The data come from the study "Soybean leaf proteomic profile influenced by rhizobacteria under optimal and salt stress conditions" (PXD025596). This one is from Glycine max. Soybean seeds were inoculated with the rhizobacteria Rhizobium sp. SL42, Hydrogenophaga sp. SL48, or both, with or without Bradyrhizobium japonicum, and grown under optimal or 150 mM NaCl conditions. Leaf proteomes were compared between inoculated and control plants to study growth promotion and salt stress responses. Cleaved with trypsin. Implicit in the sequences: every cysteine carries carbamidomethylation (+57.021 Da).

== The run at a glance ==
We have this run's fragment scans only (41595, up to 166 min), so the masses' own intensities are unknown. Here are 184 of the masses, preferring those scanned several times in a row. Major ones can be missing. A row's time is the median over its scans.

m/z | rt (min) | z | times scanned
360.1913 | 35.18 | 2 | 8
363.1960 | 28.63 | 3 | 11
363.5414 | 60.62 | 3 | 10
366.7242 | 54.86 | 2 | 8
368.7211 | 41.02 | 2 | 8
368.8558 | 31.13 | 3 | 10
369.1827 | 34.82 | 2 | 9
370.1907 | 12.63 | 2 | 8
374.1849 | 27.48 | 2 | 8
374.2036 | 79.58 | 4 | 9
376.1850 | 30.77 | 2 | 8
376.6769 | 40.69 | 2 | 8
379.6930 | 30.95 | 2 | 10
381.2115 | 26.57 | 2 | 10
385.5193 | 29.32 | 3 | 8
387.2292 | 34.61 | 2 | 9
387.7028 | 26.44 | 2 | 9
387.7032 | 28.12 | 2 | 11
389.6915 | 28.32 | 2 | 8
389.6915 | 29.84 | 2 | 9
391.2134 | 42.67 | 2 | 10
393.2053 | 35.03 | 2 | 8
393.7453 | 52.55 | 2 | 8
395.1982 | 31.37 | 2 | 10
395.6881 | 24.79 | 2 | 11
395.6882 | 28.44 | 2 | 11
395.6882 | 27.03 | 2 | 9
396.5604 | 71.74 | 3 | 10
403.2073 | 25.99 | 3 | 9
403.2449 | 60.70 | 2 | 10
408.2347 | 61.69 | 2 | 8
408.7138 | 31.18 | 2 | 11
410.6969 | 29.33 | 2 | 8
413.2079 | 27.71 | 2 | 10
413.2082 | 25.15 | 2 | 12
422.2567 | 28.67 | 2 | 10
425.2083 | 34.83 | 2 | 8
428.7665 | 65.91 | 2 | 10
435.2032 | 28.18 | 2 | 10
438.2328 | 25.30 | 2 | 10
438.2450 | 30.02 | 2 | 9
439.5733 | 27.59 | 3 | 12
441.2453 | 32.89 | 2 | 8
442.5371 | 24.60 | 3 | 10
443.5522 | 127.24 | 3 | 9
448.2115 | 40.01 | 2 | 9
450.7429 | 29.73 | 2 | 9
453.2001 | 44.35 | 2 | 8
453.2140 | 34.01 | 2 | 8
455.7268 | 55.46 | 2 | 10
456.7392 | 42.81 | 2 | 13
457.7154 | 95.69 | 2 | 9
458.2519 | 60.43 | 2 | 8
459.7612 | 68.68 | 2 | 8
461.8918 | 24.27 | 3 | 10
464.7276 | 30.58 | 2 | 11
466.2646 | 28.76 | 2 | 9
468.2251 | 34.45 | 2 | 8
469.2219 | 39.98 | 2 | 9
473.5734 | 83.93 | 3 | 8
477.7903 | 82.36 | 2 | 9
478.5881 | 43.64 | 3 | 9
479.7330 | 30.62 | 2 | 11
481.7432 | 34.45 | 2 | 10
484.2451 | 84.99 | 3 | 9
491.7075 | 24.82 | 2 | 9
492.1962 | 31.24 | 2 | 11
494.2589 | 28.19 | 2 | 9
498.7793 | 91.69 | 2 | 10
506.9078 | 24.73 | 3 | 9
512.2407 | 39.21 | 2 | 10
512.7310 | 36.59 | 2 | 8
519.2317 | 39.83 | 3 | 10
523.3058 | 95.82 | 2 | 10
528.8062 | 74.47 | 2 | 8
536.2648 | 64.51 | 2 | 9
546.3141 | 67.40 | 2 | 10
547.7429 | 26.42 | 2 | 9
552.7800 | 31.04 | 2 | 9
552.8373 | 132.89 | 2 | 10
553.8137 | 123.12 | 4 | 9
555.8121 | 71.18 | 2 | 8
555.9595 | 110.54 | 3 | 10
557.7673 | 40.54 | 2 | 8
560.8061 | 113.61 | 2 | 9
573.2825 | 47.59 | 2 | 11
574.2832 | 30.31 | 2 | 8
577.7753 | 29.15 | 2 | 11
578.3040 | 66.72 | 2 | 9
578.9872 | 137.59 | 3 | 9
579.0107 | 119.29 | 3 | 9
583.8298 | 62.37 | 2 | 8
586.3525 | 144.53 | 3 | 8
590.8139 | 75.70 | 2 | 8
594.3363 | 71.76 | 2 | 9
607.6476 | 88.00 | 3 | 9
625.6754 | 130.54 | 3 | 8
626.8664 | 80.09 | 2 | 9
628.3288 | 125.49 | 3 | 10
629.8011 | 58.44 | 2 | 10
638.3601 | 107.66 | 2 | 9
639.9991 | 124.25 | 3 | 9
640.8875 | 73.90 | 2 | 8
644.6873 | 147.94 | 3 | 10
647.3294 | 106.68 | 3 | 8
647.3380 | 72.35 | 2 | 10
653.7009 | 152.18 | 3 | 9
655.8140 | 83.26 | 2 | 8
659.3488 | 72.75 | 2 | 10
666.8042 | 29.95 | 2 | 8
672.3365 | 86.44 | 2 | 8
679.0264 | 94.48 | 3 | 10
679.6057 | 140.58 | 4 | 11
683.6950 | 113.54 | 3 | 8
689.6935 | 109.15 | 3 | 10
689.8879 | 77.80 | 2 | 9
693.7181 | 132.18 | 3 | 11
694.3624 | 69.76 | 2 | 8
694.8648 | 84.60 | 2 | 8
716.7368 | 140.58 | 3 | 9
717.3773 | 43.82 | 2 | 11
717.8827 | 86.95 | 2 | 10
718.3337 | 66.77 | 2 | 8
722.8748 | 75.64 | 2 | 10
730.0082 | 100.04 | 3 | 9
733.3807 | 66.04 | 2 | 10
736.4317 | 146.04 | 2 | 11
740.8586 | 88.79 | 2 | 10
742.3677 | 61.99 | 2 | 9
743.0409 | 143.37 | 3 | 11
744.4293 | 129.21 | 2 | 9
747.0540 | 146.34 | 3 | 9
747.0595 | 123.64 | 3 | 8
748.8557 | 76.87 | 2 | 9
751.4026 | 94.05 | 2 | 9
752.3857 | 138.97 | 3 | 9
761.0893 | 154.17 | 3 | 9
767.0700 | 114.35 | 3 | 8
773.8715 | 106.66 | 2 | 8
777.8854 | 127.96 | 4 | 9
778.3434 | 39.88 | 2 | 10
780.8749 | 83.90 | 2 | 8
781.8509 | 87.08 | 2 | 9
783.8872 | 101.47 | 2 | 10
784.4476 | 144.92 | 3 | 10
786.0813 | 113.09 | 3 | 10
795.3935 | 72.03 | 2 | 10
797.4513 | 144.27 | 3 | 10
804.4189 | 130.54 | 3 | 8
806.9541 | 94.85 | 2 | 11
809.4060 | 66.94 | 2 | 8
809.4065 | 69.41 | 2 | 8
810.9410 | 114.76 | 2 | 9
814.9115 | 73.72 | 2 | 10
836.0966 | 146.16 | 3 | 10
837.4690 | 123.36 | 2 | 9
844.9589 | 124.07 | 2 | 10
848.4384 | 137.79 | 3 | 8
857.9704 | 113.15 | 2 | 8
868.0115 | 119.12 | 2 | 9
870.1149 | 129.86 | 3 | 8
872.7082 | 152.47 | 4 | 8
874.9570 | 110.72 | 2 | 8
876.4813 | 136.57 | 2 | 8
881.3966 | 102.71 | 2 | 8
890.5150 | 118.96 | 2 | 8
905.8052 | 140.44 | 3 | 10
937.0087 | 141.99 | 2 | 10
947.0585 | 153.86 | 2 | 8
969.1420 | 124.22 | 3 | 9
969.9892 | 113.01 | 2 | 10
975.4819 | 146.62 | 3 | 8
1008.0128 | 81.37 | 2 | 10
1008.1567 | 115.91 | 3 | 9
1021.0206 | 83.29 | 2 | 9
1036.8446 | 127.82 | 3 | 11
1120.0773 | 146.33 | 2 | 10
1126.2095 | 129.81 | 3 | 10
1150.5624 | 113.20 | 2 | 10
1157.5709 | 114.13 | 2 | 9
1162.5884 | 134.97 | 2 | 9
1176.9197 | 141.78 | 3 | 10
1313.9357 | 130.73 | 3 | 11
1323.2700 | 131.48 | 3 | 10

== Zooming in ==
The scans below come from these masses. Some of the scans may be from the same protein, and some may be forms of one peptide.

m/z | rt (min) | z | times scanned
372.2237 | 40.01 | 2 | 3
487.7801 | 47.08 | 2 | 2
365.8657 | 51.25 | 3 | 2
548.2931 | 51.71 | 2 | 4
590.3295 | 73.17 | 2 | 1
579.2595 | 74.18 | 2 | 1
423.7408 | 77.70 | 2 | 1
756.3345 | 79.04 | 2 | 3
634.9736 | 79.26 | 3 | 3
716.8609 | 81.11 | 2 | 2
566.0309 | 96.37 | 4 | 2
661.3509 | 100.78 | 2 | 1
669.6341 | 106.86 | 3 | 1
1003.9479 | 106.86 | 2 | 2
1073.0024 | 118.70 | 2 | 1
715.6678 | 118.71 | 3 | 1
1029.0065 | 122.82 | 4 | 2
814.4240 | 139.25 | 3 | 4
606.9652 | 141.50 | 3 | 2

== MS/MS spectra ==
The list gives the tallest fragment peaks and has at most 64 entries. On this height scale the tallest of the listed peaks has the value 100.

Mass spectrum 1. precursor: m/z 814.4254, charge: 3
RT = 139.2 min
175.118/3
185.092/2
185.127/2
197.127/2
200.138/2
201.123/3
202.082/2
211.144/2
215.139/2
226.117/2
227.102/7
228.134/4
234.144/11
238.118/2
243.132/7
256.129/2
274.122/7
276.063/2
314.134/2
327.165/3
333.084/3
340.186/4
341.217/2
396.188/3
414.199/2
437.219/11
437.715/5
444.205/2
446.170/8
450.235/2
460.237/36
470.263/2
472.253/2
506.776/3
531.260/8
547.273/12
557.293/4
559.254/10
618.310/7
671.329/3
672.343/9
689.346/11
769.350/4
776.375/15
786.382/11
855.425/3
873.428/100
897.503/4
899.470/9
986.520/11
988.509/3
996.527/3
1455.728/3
Peptide: ICDGILNLLESNLIPSAASPESK, probability 0.99
From: 14-3-3-like protein A (GF14A, Q96450)
Explained peaks: int PS (185.092); int LN-CO (200.138); int SN (202.082); int IP (211.144); int LE-CO (215.139); int PE (227.102); int LN (228.134); y(2) (234.144); int PSA-H2O (238.118); int LE (243.132); int PSA (256.129); b(2) (274.122); int CD (276.063); int SPE (314.134); int PSAA (327.165); int CDG (333.084); int ILN (341.217); int PSAAS (414.199); y(9) 2+ (437.219); int LESN (444.205); b(4) (446.170); y(4) (460.237); int NLLE (470.263); a(5) (531.260); y(5) (547.273); b(5) (559.254); y(6) (618.310); y(7)-H2O (671.329); b(6) (672.343); y(7) (689.346); b(7)-NH3 (769.350); y(8) (776.375); b(7) (786.382); y(9)-H2O (855.425); y(9) (873.428); b(8) (899.470); y(10) (986.520); b(13) (1455.728)

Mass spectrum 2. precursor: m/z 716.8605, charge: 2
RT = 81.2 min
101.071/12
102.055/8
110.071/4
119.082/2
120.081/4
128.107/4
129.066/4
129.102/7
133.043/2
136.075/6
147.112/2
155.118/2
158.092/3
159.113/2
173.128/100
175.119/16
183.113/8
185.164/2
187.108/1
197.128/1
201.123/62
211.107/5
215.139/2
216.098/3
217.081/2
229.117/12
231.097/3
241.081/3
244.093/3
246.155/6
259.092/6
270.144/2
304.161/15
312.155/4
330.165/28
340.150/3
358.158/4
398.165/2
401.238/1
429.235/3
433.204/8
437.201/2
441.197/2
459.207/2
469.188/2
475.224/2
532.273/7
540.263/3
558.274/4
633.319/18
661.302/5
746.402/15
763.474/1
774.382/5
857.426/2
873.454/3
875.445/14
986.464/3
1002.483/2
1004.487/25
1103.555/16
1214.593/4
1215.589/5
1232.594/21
Peptide: TVEVEELTVEER, probability 0.99
From: 14-3-3-like protein A (GF14A, Q96450)
Explained peaks: Imm-E (102.055); y(1)-NH3 (158.092); a(2) (173.128); y(1) (175.119); b(2)-H2O (183.113); int LT-H2O (197.128); b(2) (201.123); int VE-H2O (211.107); int LT (215.139); int VE (229.117); int EE-CO (231.097); int EE-H2O (241.081); int EE (259.092); y(2) (304.161); b(3)-H2O (312.155); b(3) (330.165); int EVE-H2O (340.150); int EVE (358.158); a(4) (401.238); b(4) (429.235); y(3) (433.204); int TVEE (459.207); y(4) (532.273); b(5)-H2O (540.263); b(5) (558.274); y(5) (633.319); y(6) (746.402); y(7)-H2O (857.426); y(7) (875.445); y(8) (1004.487); y(9) (1103.555); y(10)-H2O (1214.593); y(10)-H2O isotope (1215.589); y(10) (1232.594)
Another precursor seems to contribute: AGSDTEVLWNDAR (2+), giving b(2) (129.066); b(3) (216.098); y(2) (246.155); y(4) (475.224); y(5) (661.302); y(6) (774.382); y(7) (873.454)

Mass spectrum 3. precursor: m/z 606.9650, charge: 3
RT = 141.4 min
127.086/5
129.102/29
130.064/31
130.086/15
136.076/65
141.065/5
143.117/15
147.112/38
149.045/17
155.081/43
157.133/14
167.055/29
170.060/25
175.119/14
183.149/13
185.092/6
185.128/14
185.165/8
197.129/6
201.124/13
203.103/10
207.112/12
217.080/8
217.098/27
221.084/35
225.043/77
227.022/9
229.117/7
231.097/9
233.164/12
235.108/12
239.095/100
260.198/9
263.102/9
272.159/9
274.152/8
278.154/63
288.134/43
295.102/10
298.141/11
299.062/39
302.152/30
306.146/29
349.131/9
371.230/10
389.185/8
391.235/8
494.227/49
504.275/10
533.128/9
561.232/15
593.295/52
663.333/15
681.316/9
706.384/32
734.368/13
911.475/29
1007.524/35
Peptide: FSALFDMPGFLVSEMK, probability 0.99
From: Serine hydroxymethyltransferase (GLYMA_08G108900, A0A0R0IUS1)
Explained peaks: y(1)-H2O (129.102); y(1)-NH3 (130.086); y(1) (147.112); a(2) (207.112); b(2)-H2O (217.098); b(2) (235.108); int SAL (272.159); y(2) (278.154); b(3)-H2O (288.134); int PGF (302.152); b(3) (306.146); y(3)-H2O (389.185); y(4) (494.227); y(9) 2+ (504.275); y(5) (593.295); b(6) (681.316); y(6) (706.384); y(9) (1007.524)

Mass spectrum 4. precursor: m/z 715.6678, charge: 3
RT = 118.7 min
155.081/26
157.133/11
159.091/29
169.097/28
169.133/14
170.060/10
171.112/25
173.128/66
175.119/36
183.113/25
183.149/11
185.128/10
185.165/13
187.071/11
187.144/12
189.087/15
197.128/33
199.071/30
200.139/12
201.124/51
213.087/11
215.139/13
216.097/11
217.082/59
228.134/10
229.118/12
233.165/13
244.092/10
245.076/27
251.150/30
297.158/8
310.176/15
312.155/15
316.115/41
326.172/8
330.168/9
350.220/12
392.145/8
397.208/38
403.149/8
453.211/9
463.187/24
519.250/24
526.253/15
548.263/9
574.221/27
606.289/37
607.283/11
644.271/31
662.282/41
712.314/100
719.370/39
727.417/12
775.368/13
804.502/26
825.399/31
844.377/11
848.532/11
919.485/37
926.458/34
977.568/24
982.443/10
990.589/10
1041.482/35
Peptide: QAFDEAISELDTLGEESYK, probability 0.99
From: 14-3-3-like protein A (GF14A, Q96450)
Explained peaks: y(2) (310.176); int ISE-H2O (312.155); int DEA (316.115); int ISE (330.168); int FDE (392.145); y(3) (397.208); int GEES (403.149); int AFDE (463.187); y(4) (526.253); b(5)-NH3 (574.221); b(6)-H2O (644.271); b(6) (662.282); y(6) (712.314); b(7) (775.368); y(7) (825.399); b(8)-H2O (844.377); y(8) (926.458); y(9) (1041.482)

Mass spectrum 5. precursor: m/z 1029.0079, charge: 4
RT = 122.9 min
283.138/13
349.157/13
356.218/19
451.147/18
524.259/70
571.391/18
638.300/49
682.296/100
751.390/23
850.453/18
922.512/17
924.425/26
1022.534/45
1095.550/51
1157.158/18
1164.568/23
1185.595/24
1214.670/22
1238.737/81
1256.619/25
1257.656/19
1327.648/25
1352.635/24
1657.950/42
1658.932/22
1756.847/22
Peptide: ALQAFHLDAQSWGVNVQPYSGSPANFAAYTAVLNPHDR, probability 0.60 or another sequence or form, probability 0.40
From: Serine hydroxymethyltransferase (GLYMA_08G108900, A0A0R0IUS1), if the peptide is right
Explained peaks: int PAN (283.138); y(4) (524.259); y(5) (638.300); y(6) (751.390); y(7) (850.453); y(9) (1022.534); b(10) (1095.550); b(11)-H2O (1164.568); y(10) (1185.595); y(11) (1256.619); y(16) (1756.847)

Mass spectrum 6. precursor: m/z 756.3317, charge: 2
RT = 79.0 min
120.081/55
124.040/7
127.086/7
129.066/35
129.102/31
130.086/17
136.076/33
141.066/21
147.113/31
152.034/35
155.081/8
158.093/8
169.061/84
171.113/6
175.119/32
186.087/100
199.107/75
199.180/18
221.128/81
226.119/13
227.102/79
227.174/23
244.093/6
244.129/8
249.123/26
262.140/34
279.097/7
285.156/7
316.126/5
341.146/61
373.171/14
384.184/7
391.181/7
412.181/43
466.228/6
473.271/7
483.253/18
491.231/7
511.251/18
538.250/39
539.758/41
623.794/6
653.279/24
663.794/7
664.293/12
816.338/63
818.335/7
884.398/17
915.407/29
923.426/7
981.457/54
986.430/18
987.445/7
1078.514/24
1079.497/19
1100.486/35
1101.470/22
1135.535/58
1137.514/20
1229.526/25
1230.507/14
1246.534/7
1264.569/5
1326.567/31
Peptide: GQPENAVYDFEDK, probability 0.90
From: Serine hydroxymethyltransferase (GLYMA_08G108900, A0A0R0IUS1)
Explained peaks: Imm-F (120.081); y(1)-H2O (129.102); y(1)-NH3 (130.086); Imm-Y (136.076); y(1) (147.113); a(2) (158.093); b(2)-NH3 (169.061); int AV (171.113); b(2) (186.087); int PE-CO (199.107); int QP (226.119); int PE (227.102); int EN (244.093); y(2)-H2O (244.129); y(2) (262.140); int YD (279.097); int NAV (285.156); int PEN (341.146); y(3)-H2O (373.171); a(4) (384.184); y(3) (391.181); b(4) (412.181); int PENAV (511.251); y(4) (538.250); y(5) (653.279); y(11) 2+ (663.794); y(6) (816.338); y(7) (915.407); y(9) (1100.486); y(10) (1229.526); y(11) (1326.567)

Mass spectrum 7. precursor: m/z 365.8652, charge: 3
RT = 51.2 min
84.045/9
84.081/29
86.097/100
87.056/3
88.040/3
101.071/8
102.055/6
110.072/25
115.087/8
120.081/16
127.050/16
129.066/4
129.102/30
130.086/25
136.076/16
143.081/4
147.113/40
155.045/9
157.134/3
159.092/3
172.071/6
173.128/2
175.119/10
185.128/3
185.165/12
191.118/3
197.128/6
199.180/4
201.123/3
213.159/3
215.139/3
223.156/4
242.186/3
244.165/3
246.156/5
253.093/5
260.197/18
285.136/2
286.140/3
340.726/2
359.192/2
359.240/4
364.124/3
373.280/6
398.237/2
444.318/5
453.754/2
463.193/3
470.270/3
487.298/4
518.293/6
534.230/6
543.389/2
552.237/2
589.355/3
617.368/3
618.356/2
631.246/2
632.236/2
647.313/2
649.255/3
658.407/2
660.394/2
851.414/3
Peptide: GNEDHVAIIK, probability 0.99
From: 14-3-3-like protein A (GF14A, Q96450)
Explained peaks: Imm-E-H2O (84.045); Imm-K-NH3 (84.081); Imm-L/I (86.097); Imm-N (87.056); Imm-D (88.040); Imm-E (102.055); Imm-H (110.072); y(1)-H2O (129.102); y(1)-NH3 (130.086); y(1) (147.113); b(2)-NH3 (155.045); int AI-CO (157.134); b(2) (172.071); int AI (185.128); y(2)-H2O (242.186); int DH (253.093); y(2) (260.197); y(6) 2+ (340.726); y(3) (373.280); y(7) 2+ (398.237); y(4) (444.318); y(8)-H2O 2+ (453.754); y(5) (543.389)

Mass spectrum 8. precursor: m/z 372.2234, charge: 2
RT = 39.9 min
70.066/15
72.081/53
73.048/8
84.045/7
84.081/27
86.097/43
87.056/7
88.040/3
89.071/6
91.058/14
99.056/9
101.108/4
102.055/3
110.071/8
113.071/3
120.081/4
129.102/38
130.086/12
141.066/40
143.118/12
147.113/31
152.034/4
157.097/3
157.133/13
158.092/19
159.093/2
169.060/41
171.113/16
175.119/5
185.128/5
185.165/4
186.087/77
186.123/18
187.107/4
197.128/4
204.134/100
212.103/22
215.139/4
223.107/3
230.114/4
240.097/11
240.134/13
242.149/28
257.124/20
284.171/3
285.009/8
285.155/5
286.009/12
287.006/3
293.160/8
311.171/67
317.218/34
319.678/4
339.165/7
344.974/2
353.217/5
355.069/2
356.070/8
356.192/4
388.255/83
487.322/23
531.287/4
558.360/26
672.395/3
Peptide: ANAVALGK, probability 0.99
From: Serine hydroxymethyltransferase (GLYMA_08G108900, A0A0R0IUS1)
Explained peaks: Imm-V (72.081); Imm-K-NH3 (84.081); Imm-L/I (86.097); Imm-N (87.056); Imm-K (101.108); y(1)-H2O (129.102); y(1)-NH3 (130.086); int AV-CO (143.118); y(1) (147.113); int AL-CO (157.133); a(2) (158.092); b(2)-NH3 (169.060); int AV (171.113); int AL (185.128); b(2) (186.087); y(2)-H2O (186.123); y(2)-NH3 (187.107); y(2) (204.134); b(3)-NH3 (240.097); int AVA (242.149); b(3) (257.124); int NAV (285.155); y(3) (317.218); b(4)-NH3 (339.165); b(4) (356.192); y(4) (388.255); y(5) (487.322); y(6) (558.360)

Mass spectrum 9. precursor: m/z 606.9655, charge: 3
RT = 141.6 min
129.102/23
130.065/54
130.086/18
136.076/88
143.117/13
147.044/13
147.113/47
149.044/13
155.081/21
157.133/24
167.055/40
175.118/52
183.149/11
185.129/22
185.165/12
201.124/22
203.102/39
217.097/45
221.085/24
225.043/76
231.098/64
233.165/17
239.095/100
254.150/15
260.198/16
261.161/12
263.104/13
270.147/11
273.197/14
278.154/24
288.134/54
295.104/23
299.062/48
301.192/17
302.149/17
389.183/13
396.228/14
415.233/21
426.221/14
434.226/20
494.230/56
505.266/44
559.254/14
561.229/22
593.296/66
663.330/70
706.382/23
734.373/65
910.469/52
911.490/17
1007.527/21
Same precursor as scan 3 and at about the same time. The peaks in common include scan 3's y(1), y(2), y(4), y(5), y(6) and y(9).
Peptide: FSALFDMPGFLVSEMK, probability 0.90
From: Serine hydroxymethyltransferase (GLYMA_08G108900, A0A0R0IUS1)
Explained peaks: y(1)-H2O (129.102); y(1)-NH3 (130.086); y(1) (147.113); b(2)-H2O (217.097); y(2) (278.154); b(3)-H2O (288.134); int PGF (302.149); y(3)-H2O (389.183); int PGFL (415.233); y(4) (494.230); y(5) (593.296); y(6) (706.382); y(8) (910.469); y(9) (1007.527)

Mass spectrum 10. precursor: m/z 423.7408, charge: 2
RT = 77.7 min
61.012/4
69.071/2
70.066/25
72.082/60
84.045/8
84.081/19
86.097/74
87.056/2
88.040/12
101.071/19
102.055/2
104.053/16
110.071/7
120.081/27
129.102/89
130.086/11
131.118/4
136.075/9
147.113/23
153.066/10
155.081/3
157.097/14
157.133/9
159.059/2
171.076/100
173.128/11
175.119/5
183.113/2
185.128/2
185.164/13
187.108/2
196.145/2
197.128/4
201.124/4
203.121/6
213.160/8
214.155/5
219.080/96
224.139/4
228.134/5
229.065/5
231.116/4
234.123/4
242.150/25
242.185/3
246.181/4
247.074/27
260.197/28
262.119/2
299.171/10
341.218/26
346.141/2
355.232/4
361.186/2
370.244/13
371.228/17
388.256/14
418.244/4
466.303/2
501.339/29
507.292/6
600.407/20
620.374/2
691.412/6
Peptide: DMVIQLK, probability 0.99
From: Pectate lyase (LOC100781845, I1LAJ4)
Explained peaks: Imm-V (72.082); Imm-Q-NH3 (84.045); Imm-K-NH3 (84.081); Imm-L/I (86.097); a(1) (88.040); Imm-Q (101.071); Imm-M (104.053); y(1)-H2O (129.102); y(1)-NH3 (130.086); y(1) (147.113); int VI-CO (185.164); int MV-CO (203.121); int VI (213.160); int IQ-CO (214.155); a(2) (219.080); b(2)-H2O (229.065); int MV (231.116); int IQ (242.150); y(2)-H2O (242.185); b(2) (247.074); y(2) (260.197); int VIQ (341.218); b(3) (346.141); int IQL (355.232); y(3)-H2O (370.244); y(3)-NH3 (371.228); y(3) (388.256); y(4) (501.339); y(5) (600.407)

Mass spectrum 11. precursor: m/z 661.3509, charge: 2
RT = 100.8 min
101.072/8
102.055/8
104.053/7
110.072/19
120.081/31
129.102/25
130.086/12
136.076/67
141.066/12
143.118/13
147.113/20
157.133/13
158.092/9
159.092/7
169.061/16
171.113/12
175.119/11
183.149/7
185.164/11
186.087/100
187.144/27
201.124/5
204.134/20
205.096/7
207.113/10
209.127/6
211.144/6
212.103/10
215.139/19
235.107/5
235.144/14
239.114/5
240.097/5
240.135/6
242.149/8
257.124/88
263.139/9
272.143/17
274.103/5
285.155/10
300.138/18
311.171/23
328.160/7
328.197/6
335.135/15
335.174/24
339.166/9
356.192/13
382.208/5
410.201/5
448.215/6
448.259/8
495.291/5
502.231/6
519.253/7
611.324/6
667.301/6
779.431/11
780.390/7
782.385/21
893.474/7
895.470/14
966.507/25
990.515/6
Peptide: ANAVALGNYLMGK, probability 0.99
From: a variant or close relative of Serine hydroxymethyltransferase (GLYMA_08G108900, A0A0R0IUS1)
Explained peaks: Imm-M (104.053); y(1)-H2O (129.102); y(1)-NH3 (130.086); Imm-Y (136.076); int AV-CO (143.118); y(1) (147.113); a(2) (158.092); b(2)-NH3 (169.061); int AV (171.113); b(2) (186.087); y(2) (204.134); b(3)-H2O (239.114); b(3)-NH3 (240.097); int AVA (242.149); b(3) (257.124); int NAV (285.155); a(4) (328.197); int GNY (335.135); y(3) (335.174); b(4)-NH3 (339.166); b(4) (356.192); b(5)-NH3 (410.201); y(4) (448.259); y(5) (611.324); y(7) (782.385); y(8) (895.470); y(9) (966.507)

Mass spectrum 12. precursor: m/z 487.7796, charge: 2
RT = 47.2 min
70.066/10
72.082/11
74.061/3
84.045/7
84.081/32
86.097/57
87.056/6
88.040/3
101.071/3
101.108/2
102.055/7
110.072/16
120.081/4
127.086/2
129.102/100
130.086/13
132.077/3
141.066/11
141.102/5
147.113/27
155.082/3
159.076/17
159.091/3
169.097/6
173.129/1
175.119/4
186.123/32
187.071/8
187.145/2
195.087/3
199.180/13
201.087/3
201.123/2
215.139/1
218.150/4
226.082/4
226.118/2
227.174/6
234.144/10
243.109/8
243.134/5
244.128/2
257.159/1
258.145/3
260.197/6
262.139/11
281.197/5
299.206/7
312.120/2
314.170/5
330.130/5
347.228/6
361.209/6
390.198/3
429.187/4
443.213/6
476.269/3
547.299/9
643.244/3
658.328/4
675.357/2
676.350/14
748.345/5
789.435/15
Peptide: GKIEAELSK, probability 0.99
From: 14-3-3-like protein A (GF14A, Q96450)
Explained peaks: Imm-E-H2O (84.045); Imm-K-NH3 (84.081); Imm-L/I (86.097); Imm-K (101.108); Imm-E (102.055); y(1)-H2O (129.102); y(1)-NH3 (130.086); y(1) (147.113); b(2)-NH3 (169.097); b(2) (186.123); y(2) (234.144); b(3)-H2O (281.197); b(3) (299.206); int EAE-H2O (312.120); int IEA (314.170); int EAE (330.130); y(3) (347.228); int IEAE (443.213); y(4) (476.269); y(6) (676.350); y(7) (789.435)

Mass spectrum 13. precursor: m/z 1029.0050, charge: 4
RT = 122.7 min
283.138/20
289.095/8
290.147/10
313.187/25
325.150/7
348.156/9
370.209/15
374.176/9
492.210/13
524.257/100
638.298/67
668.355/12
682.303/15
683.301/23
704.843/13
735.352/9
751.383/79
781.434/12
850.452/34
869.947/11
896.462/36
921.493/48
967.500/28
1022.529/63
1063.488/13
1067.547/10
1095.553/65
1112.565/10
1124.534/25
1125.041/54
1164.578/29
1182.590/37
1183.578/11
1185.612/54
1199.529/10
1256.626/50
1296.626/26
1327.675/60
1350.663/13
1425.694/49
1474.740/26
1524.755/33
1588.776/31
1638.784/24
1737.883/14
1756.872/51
Peptide: ALQAFHLDAQSWGVNVQPYSGSPANFAAYTAVLNPHDR, probability 0.99
From: Serine hydroxymethyltransferase (GLYMA_08G108900, A0A0R0IUS1)
Explained peaks: int PAN (283.138); y(2) (290.147); b(3) (313.187); int PYS (348.156); int GVNV (370.209); int PYSGS (492.210); y(4) (524.257); y(5) (638.298); b(6) (668.355); b(13)-NH3 2+ (704.843); y(6) (751.383); b(7) (781.434); y(7) (850.452); y(16)-H2O 2+ (869.947); b(8) (896.462); y(8) (921.493); b(9) (967.500); y(9) (1022.529); b(10) (1095.553); y(21) 2+ (1124.534); y(21) 2+ isotope (1125.041); b(11)-H2O (1164.578); b(11) (1182.590); y(10) (1185.612); y(11) (1256.626); y(12) (1327.675); b(12)-H2O (1350.663); b(13) (1425.694); y(13) (1474.740); b(14) (1524.755); y(14) (1588.776); b(15) (1638.784); b(16) (1737.883); y(16) (1756.872)

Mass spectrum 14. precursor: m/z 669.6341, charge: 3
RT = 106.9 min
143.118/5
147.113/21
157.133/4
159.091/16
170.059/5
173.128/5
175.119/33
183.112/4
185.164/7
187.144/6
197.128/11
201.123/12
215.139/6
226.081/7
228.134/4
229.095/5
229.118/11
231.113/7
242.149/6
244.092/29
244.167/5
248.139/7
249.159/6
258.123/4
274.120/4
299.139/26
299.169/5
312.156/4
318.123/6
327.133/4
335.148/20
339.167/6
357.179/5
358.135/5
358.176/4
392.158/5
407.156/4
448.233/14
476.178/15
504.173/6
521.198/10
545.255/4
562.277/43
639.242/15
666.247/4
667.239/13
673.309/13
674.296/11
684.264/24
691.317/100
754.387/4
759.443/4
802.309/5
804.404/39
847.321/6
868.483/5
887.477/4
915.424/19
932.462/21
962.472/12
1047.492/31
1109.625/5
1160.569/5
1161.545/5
Peptide: YYGGNEYIDQIENLCR, probability 0.99
From: Serine hydroxymethyltransferase (GLYMA_08G108900, A0A0R0IUS1)
Explained peaks: y(1) (175.119); int ID-CO (201.123); int NE-H2O (226.081); int NL (228.134); int GGN (229.095); int ID (229.118); int QI (242.149); int NE (244.092); int LC (274.120); a(2) (299.139); y(2)-NH3 (318.123); b(2) (327.133); y(2) (335.148); int IDQ (357.179); int GGNE (358.135); int YGGN (392.158); int NEY (407.156); y(3) (448.233); y(4)-NH3 (545.255); y(4) (562.277); b(6)-H2O (666.247); b(6)-NH3 (667.239); y(5)-H2O (673.309); y(5)-NH3 (674.296); b(6) (684.264); y(5) (691.317); y(6) (804.404); b(7) (847.321); y(7)-NH3 (915.424); y(7) (932.462); y(8) (1047.492); y(9) (1160.569)

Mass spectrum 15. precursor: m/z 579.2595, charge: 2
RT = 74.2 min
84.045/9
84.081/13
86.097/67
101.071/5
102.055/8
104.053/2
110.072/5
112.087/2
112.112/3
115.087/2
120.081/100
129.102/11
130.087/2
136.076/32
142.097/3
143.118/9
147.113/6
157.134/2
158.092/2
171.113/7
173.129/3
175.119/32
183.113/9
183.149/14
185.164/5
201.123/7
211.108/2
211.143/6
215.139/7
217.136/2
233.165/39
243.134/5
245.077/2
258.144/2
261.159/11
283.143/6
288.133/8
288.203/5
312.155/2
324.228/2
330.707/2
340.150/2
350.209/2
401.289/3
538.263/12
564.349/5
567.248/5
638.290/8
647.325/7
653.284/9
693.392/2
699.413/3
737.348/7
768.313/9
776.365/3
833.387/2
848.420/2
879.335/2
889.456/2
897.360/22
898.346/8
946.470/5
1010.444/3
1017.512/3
Peptide: FLEDDSFER, probability 0.99
From: Ribosome-binding factor A, chloroplastic (GLYMA_06G007300, A0A0R0JA47)
Explained peaks: Imm-E-H2O (84.045); Imm-L/I (86.097); Imm-E (102.055); Imm-R-NH3 (112.087); Imm-F (120.081); y(1)-NH3 (158.092); y(1) (175.119); int LE-CO (215.139); a(2) (233.165); int LE (243.134); int ED (245.077); b(2) (261.159); y(4) (538.263); y(5) (653.284); y(6) (768.313); y(7) (897.360); y(8) (1010.444)

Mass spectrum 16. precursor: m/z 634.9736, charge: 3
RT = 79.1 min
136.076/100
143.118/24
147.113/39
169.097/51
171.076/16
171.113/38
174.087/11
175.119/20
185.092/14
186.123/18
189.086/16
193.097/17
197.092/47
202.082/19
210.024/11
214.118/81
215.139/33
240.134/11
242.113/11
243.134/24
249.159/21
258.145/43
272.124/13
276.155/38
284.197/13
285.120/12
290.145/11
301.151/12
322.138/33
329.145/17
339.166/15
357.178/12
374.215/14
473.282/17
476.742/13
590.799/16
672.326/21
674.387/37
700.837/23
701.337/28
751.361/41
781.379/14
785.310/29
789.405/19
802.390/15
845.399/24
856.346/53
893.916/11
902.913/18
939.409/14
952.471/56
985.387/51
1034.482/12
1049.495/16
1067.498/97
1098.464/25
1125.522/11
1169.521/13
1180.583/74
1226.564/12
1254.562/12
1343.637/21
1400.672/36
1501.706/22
Peptide: VNSTTGYIDYDRLEEK, probability 0.99
From: Serine hydroxymethyltransferase (GLYMA_08G108900, A0A0R0IUS1)
Explained peaks: Imm-Y (136.076); y(1) (147.113); int ST-H2O (171.076); int NS-CO (174.087); a(2) (186.123); int ST (189.086); b(2)-NH3 (197.092); int NS (202.082); b(2) (214.118); int LE-CO (215.139); int LE (243.134); y(2)-H2O (258.145); y(2) (276.155); b(3) (301.151); int TGY (322.138); y(7) 2+ (476.742); y(9) 2+ (590.799); y(10) 2+ (672.326); y(5) (674.387); y(11) 2+ (700.837); y(11) 2+ isotope (701.337); y(12) 2+ (751.361); y(6) (789.405); y(14) 2+ (845.399); y(15)-NH3 2+ (893.916); y(7) (952.471); y(8)-H2O (1049.495); y(8) (1067.498); y(9) (1180.583); y(10) (1343.637); y(11) (1400.672); y(12) (1501.706)

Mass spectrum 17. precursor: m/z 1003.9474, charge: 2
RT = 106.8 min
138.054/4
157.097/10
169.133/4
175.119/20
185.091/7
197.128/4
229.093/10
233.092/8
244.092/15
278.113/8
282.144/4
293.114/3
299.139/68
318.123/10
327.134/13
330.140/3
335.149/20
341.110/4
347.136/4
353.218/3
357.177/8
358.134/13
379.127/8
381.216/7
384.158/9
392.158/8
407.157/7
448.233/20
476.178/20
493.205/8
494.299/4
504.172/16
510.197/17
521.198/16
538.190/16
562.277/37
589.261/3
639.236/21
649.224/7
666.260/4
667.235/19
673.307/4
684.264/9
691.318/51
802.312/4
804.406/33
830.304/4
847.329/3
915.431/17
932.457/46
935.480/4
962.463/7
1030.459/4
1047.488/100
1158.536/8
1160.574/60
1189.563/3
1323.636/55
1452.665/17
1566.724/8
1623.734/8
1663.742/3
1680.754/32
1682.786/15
The same neutral mass as scan 14, in a different charge state and at about the same time. The peaks in common include that scan's y(2), y(3), y(4), y(5), y(6), y(7), y(8) and y(9).
Peptide: YYGGNEYIDQIENLCR, probability 0.99
From: Serine hydroxymethyltransferase (GLYMA_08G108900, A0A0R0IUS1)
Explained peaks: y(1) (175.119); int GGN (229.093); int NE (244.092); int YGG (278.113); int EY (293.114); a(2) (299.139); y(2)-NH3 (318.123); b(2) (327.134); y(2) (335.149); int IDQ (357.177); int GGNE (358.134); b(3) (384.158); int YGGN (392.158); int NEY (407.157); y(3) (448.233); b(5)-NH3 (538.190); y(4) (562.277); b(6)-H2O (666.260); b(6)-NH3 (667.235); y(5)-H2O (673.307); b(6) (684.264); y(5) (691.318); y(6) (804.406); b(7)-NH3 (830.304); b(7) (847.329); y(7)-NH3 (915.431); y(7) (932.457); y(8)-NH3 (1030.459); y(8) (1047.488); y(9) (1160.574); y(10) (1323.636); y(11) (1452.665); y(12) (1566.724); y(13) (1623.734); y(14)-NH3 (1663.742); y(14) (1680.754)

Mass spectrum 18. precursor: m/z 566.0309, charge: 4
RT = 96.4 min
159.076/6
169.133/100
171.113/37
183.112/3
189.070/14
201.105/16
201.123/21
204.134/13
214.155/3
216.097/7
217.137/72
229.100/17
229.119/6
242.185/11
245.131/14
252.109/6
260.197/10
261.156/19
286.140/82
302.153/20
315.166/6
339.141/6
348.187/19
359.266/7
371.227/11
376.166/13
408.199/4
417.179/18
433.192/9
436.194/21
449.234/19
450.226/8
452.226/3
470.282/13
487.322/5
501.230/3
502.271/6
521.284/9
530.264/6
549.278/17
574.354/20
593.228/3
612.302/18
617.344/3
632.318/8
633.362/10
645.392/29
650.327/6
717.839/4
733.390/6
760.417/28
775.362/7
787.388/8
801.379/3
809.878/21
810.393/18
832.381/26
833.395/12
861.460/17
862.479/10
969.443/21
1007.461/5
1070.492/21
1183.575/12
Peptide: IMGLDLPSGGHLTHGYYTSGGK, probability 0.99
From: Serine hydroxymethyltransferase (GLYMA_08G108900, A0A0R0IUS1)
Explained peaks: y(2) (204.134); a(2) (217.137); b(2) (245.131); int GGH (252.109); y(3) (261.156); int GLD (286.140); b(3) (302.153); int SGGH (339.141); y(4) (348.187); int MGLD (417.179); int PSGGH (436.194); y(5) (449.234); a(5) (502.271); b(5) (530.264); int PSGGHL (549.278); y(6) (612.302); y(14) 2+ (717.839); y(7) (775.362); y(16)-NH3 2+ (801.379); y(16) 2+ (809.878); y(8) (832.381); y(9) (969.443); y(10) (1070.492); y(11) (1183.575)

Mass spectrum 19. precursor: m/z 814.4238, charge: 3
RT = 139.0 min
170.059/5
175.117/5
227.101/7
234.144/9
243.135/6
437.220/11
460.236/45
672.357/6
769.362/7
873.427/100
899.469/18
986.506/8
The same precursor as scan 1 and at about the same time. Recurring here: scan 1's b(8), y(2), y(4), y(9), y(9) 2+ and y(10).
Peptide: ICDGILNLLESNLIPSAASPESK, probability 0.60 or another sequence or form, probability 0.40
From: 14-3-3-like protein A (GF14A, Q96450), if the peptide is right
Explained peaks: int PE (227.101); y(2) (234.144); int LE (243.135); y(9) 2+ (437.220); y(4) (460.236); b(7)-NH3 (769.362); y(9) (873.427); b(8) (899.469); y(10) (986.506)

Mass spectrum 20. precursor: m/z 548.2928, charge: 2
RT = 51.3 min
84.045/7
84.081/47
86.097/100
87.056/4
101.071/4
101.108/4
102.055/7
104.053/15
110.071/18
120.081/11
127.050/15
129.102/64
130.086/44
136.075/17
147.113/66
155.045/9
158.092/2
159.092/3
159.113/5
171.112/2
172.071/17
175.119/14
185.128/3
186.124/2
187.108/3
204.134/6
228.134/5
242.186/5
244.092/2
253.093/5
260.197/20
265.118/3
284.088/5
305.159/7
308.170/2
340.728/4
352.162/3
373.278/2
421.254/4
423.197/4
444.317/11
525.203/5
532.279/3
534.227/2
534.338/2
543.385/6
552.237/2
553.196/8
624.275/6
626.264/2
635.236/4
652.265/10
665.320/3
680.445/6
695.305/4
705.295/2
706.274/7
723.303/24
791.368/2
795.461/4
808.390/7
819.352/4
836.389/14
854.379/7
The same neutral mass as scan 7, in a different charge state and at about the same time. Shared peaks include that scan's b(2), y(1), y(2), y(3), y(4), y(5) and y(6) 2+.
Peptide: GNEDHVAIIK, probability 0.99
From: 14-3-3-like protein A (GF14A, Q96450)
Explained peaks: Imm-E-H2O (84.045); Imm-K-NH3 (84.081); Imm-L/I (86.097); Imm-N (87.056); Imm-K (101.108); Imm-E (102.055); Imm-H (110.071); y(1)-H2O (129.102); y(1)-NH3 (130.086); y(1) (147.113); b(2)-NH3 (155.045); int VA (171.112); b(2) (172.071); int AI (185.128); y(2)-H2O (242.186); int NE (244.092); int DH (253.093); y(2) (260.197); b(3)-NH3 (284.088); int HVA (308.170); y(6) 2+ (340.728); int DHV (352.162); y(3) (373.278); int HVAI (421.254); int DHVA (423.197); y(4) (444.317); a(5) (525.203); y(5) (543.385); b(5) (553.196); a(6) (624.275); b(6)-NH3 (635.236); b(6) (652.265); y(6) (680.445); a(7) (695.305); b(7)-H2O (705.295); b(7)-NH3 (706.274); b(7) (723.303); y(7) (795.461); a(8) (808.390); b(8)-NH3 (819.352); b(8) (836.389)

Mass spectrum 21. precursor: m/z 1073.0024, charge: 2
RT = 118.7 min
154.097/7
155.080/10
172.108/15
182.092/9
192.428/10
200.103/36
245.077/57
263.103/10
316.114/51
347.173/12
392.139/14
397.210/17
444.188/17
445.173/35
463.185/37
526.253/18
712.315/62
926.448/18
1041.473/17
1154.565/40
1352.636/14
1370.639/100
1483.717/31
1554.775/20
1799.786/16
Same neutral mass as scan 4, at another charge and at about the same time. Recurring here: scan 4's y(3), y(4), y(6), y(8) and y(9).
Peptide: QAFDEAISELDTLGEESYK, probability 0.99
From: 14-3-3-like protein A (GF14A, Q96450)
Explained peaks: a(2) (172.108); b(2)-H2O (182.092); b(2) (200.103); int DE (245.077); int FD (263.103); int DEA (316.114); b(3) (347.173); y(3) (397.210); b(4)-H2O (444.188); b(4)-NH3 (445.173); int AFDE (463.185); y(4) (526.253); y(6) (712.315); y(8) (926.448); y(9) (1041.473); y(10) (1154.565); y(12)-H2O (1352.636); y(12) (1370.639); y(13) (1483.717); y(14) (1554.775)

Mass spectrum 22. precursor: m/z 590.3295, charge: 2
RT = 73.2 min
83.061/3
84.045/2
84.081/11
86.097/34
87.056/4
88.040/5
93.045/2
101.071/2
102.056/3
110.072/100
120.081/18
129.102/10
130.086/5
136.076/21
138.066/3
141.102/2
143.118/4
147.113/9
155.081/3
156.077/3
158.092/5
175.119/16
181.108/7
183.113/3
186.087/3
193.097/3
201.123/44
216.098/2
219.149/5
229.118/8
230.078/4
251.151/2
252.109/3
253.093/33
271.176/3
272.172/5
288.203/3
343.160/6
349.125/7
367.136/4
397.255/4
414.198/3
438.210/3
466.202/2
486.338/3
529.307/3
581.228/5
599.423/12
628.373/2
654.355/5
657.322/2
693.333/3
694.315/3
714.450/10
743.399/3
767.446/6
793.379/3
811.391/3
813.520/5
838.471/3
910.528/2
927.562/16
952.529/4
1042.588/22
Peptide: HDNVDIVVIR, probability 0.99
From: Isopropylmalate dehydrogenase-like domain-containing protein (LOC100800050, I1JCB1)
Explained peaks: Imm-L/I (86.097); Imm-N (87.056); Imm-D (88.040); Imm-H (110.072); y(1)-NH3 (158.092); y(1) (175.119); int DI-CO (201.123); int DI (229.118); int DN (230.078); b(2) (253.093); y(2)-NH3 (271.176); y(2) (288.203); b(3)-H2O (349.125); b(3) (367.136); a(4) (438.210); b(4) (466.202); y(4) (486.338); b(5) (581.228); y(5) (599.423); b(6) (694.315); y(6) (714.450); b(7) (793.379); y(7) (813.520); y(8)-NH3 (910.528); y(8) (927.562); y(9) (1042.588)
Another precursor seems to contribute: KGENDLPGLTDVEKPR (3+), giving y(2) (272.172); y(4) (529.307); y(5) (628.373); b(6) (657.322); y(6) (743.399); b(8) (811.391)

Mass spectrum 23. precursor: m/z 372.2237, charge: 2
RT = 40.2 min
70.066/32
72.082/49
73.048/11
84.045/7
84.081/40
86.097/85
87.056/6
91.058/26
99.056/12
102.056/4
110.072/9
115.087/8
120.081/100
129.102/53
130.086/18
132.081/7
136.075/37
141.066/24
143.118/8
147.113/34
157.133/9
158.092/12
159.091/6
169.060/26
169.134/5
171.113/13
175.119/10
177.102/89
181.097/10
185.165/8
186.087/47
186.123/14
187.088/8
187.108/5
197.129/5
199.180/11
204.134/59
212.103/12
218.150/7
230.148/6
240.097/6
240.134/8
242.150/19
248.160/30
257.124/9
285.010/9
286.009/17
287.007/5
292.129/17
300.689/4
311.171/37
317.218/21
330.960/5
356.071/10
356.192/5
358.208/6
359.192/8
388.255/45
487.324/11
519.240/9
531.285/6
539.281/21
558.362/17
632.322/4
Same precursor as scan 8 and at about the same time. Recurring here: scan 8's b(3), b(4), y(1), y(2), y(3), y(4), y(5) and y(6).
Peptide: ANAVALGK, probability 0.99
From: Serine hydroxymethyltransferase (GLYMA_08G108900, A0A0R0IUS1)
Explained peaks: Imm-V (72.082); Imm-K-NH3 (84.081); Imm-L/I (86.097); Imm-N (87.056); y(1)-H2O (129.102); y(1)-NH3 (130.086); y(1) (147.113); a(2) (158.092); b(2)-NH3 (169.060); b(2) (186.087); y(2)-H2O (186.123); b(2) isotope (187.088); y(2)-NH3 (187.108); y(2) (204.134); b(3)-NH3 (240.097); int AVA (242.150); b(3) (257.124); y(3) (317.218); b(4) (356.192); y(4) (388.255); y(5) (487.324); y(6) (558.362)

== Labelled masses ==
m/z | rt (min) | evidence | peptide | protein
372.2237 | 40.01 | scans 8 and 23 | ANAVALGK | Serine hydroxymethyltransferase (A0A0R0IUS1)
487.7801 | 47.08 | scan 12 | GKIEAELSK | GF14A
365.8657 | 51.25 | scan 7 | GNEDHVAIIK | GF14A
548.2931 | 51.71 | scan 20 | GNEDHVAIIK | GF14A
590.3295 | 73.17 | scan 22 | HDNVDIVVIR | Isopropylmalate dehydrogenase-like domain-containing protein (I1JCB1)
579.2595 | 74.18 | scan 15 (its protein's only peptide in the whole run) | FLEDDSFER | Ribosome-binding factor A, chloroplastic (A0A0R0JA47) (rests on one peptide)
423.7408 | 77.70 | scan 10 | DMVIQLK | Pectate lyase (I1LAJ4)
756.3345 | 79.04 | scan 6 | GQPENAVYDFEDK | Serine hydroxymethyltransferase (A0A0R0IUS1)
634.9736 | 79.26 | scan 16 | VNSTTGYIDYDRLEEK | Serine hydroxymethyltransferase (A0A0R0IUS1)
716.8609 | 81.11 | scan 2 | TVEVEELTVEER | GF14A
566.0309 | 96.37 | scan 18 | IMGLDLPSGGHLTHGYYTSGGK | Serine hydroxymethyltransferase (A0A0R0IUS1)
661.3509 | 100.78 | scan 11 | ANAVALGNYLMGK | a variant or close relative of Serine hydroxymethyltransferase (A0A0R0IUS1)
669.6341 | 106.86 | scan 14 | YYGGNEYIDQIENLCR | Serine hydroxymethyltransferase (A0A0R0IUS1)
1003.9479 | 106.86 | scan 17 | YYGGNEYIDQIENLCR | Serine hydroxymethyltransferase (A0A0R0IUS1)
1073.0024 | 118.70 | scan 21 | QAFDEAISELDTLGEESYK | GF14A
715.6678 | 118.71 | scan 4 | QAFDEAISELDTLGEESYK | GF14A
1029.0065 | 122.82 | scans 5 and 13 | ALQAFHLDAQSWGVNVQPYSGSPANFAAYTAVLNPHDR | Serine hydroxymethyltransferase (A0A0R0IUS1)
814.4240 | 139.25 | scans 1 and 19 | ICDGILNLLESNLIPSAASPESK | GF14A
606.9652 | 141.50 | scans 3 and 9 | FSALFDMPGFLVSEMK | Serine hydroxymethyltransferase (A0A0R0IUS1)

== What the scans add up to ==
- Scans 1, 2, 4, 7, 12, 20 and 21: 5 peptides of 14-3-3-like protein A (GF14A, Q96450). These scans cover residues 35-46, 78-87, 91-122 and 201-219 of its 257 residues. Scan 19 may belong here too.
- Scans 3, 6, 8, 9, 11, 13, 14, 16, 17, 18 and 23: 8 peptides of Serine hydroxymethyltransferase (GLYMA_08G108900, A0A0R0IUS1) or of its close relatives. Scan 5 may belong here too.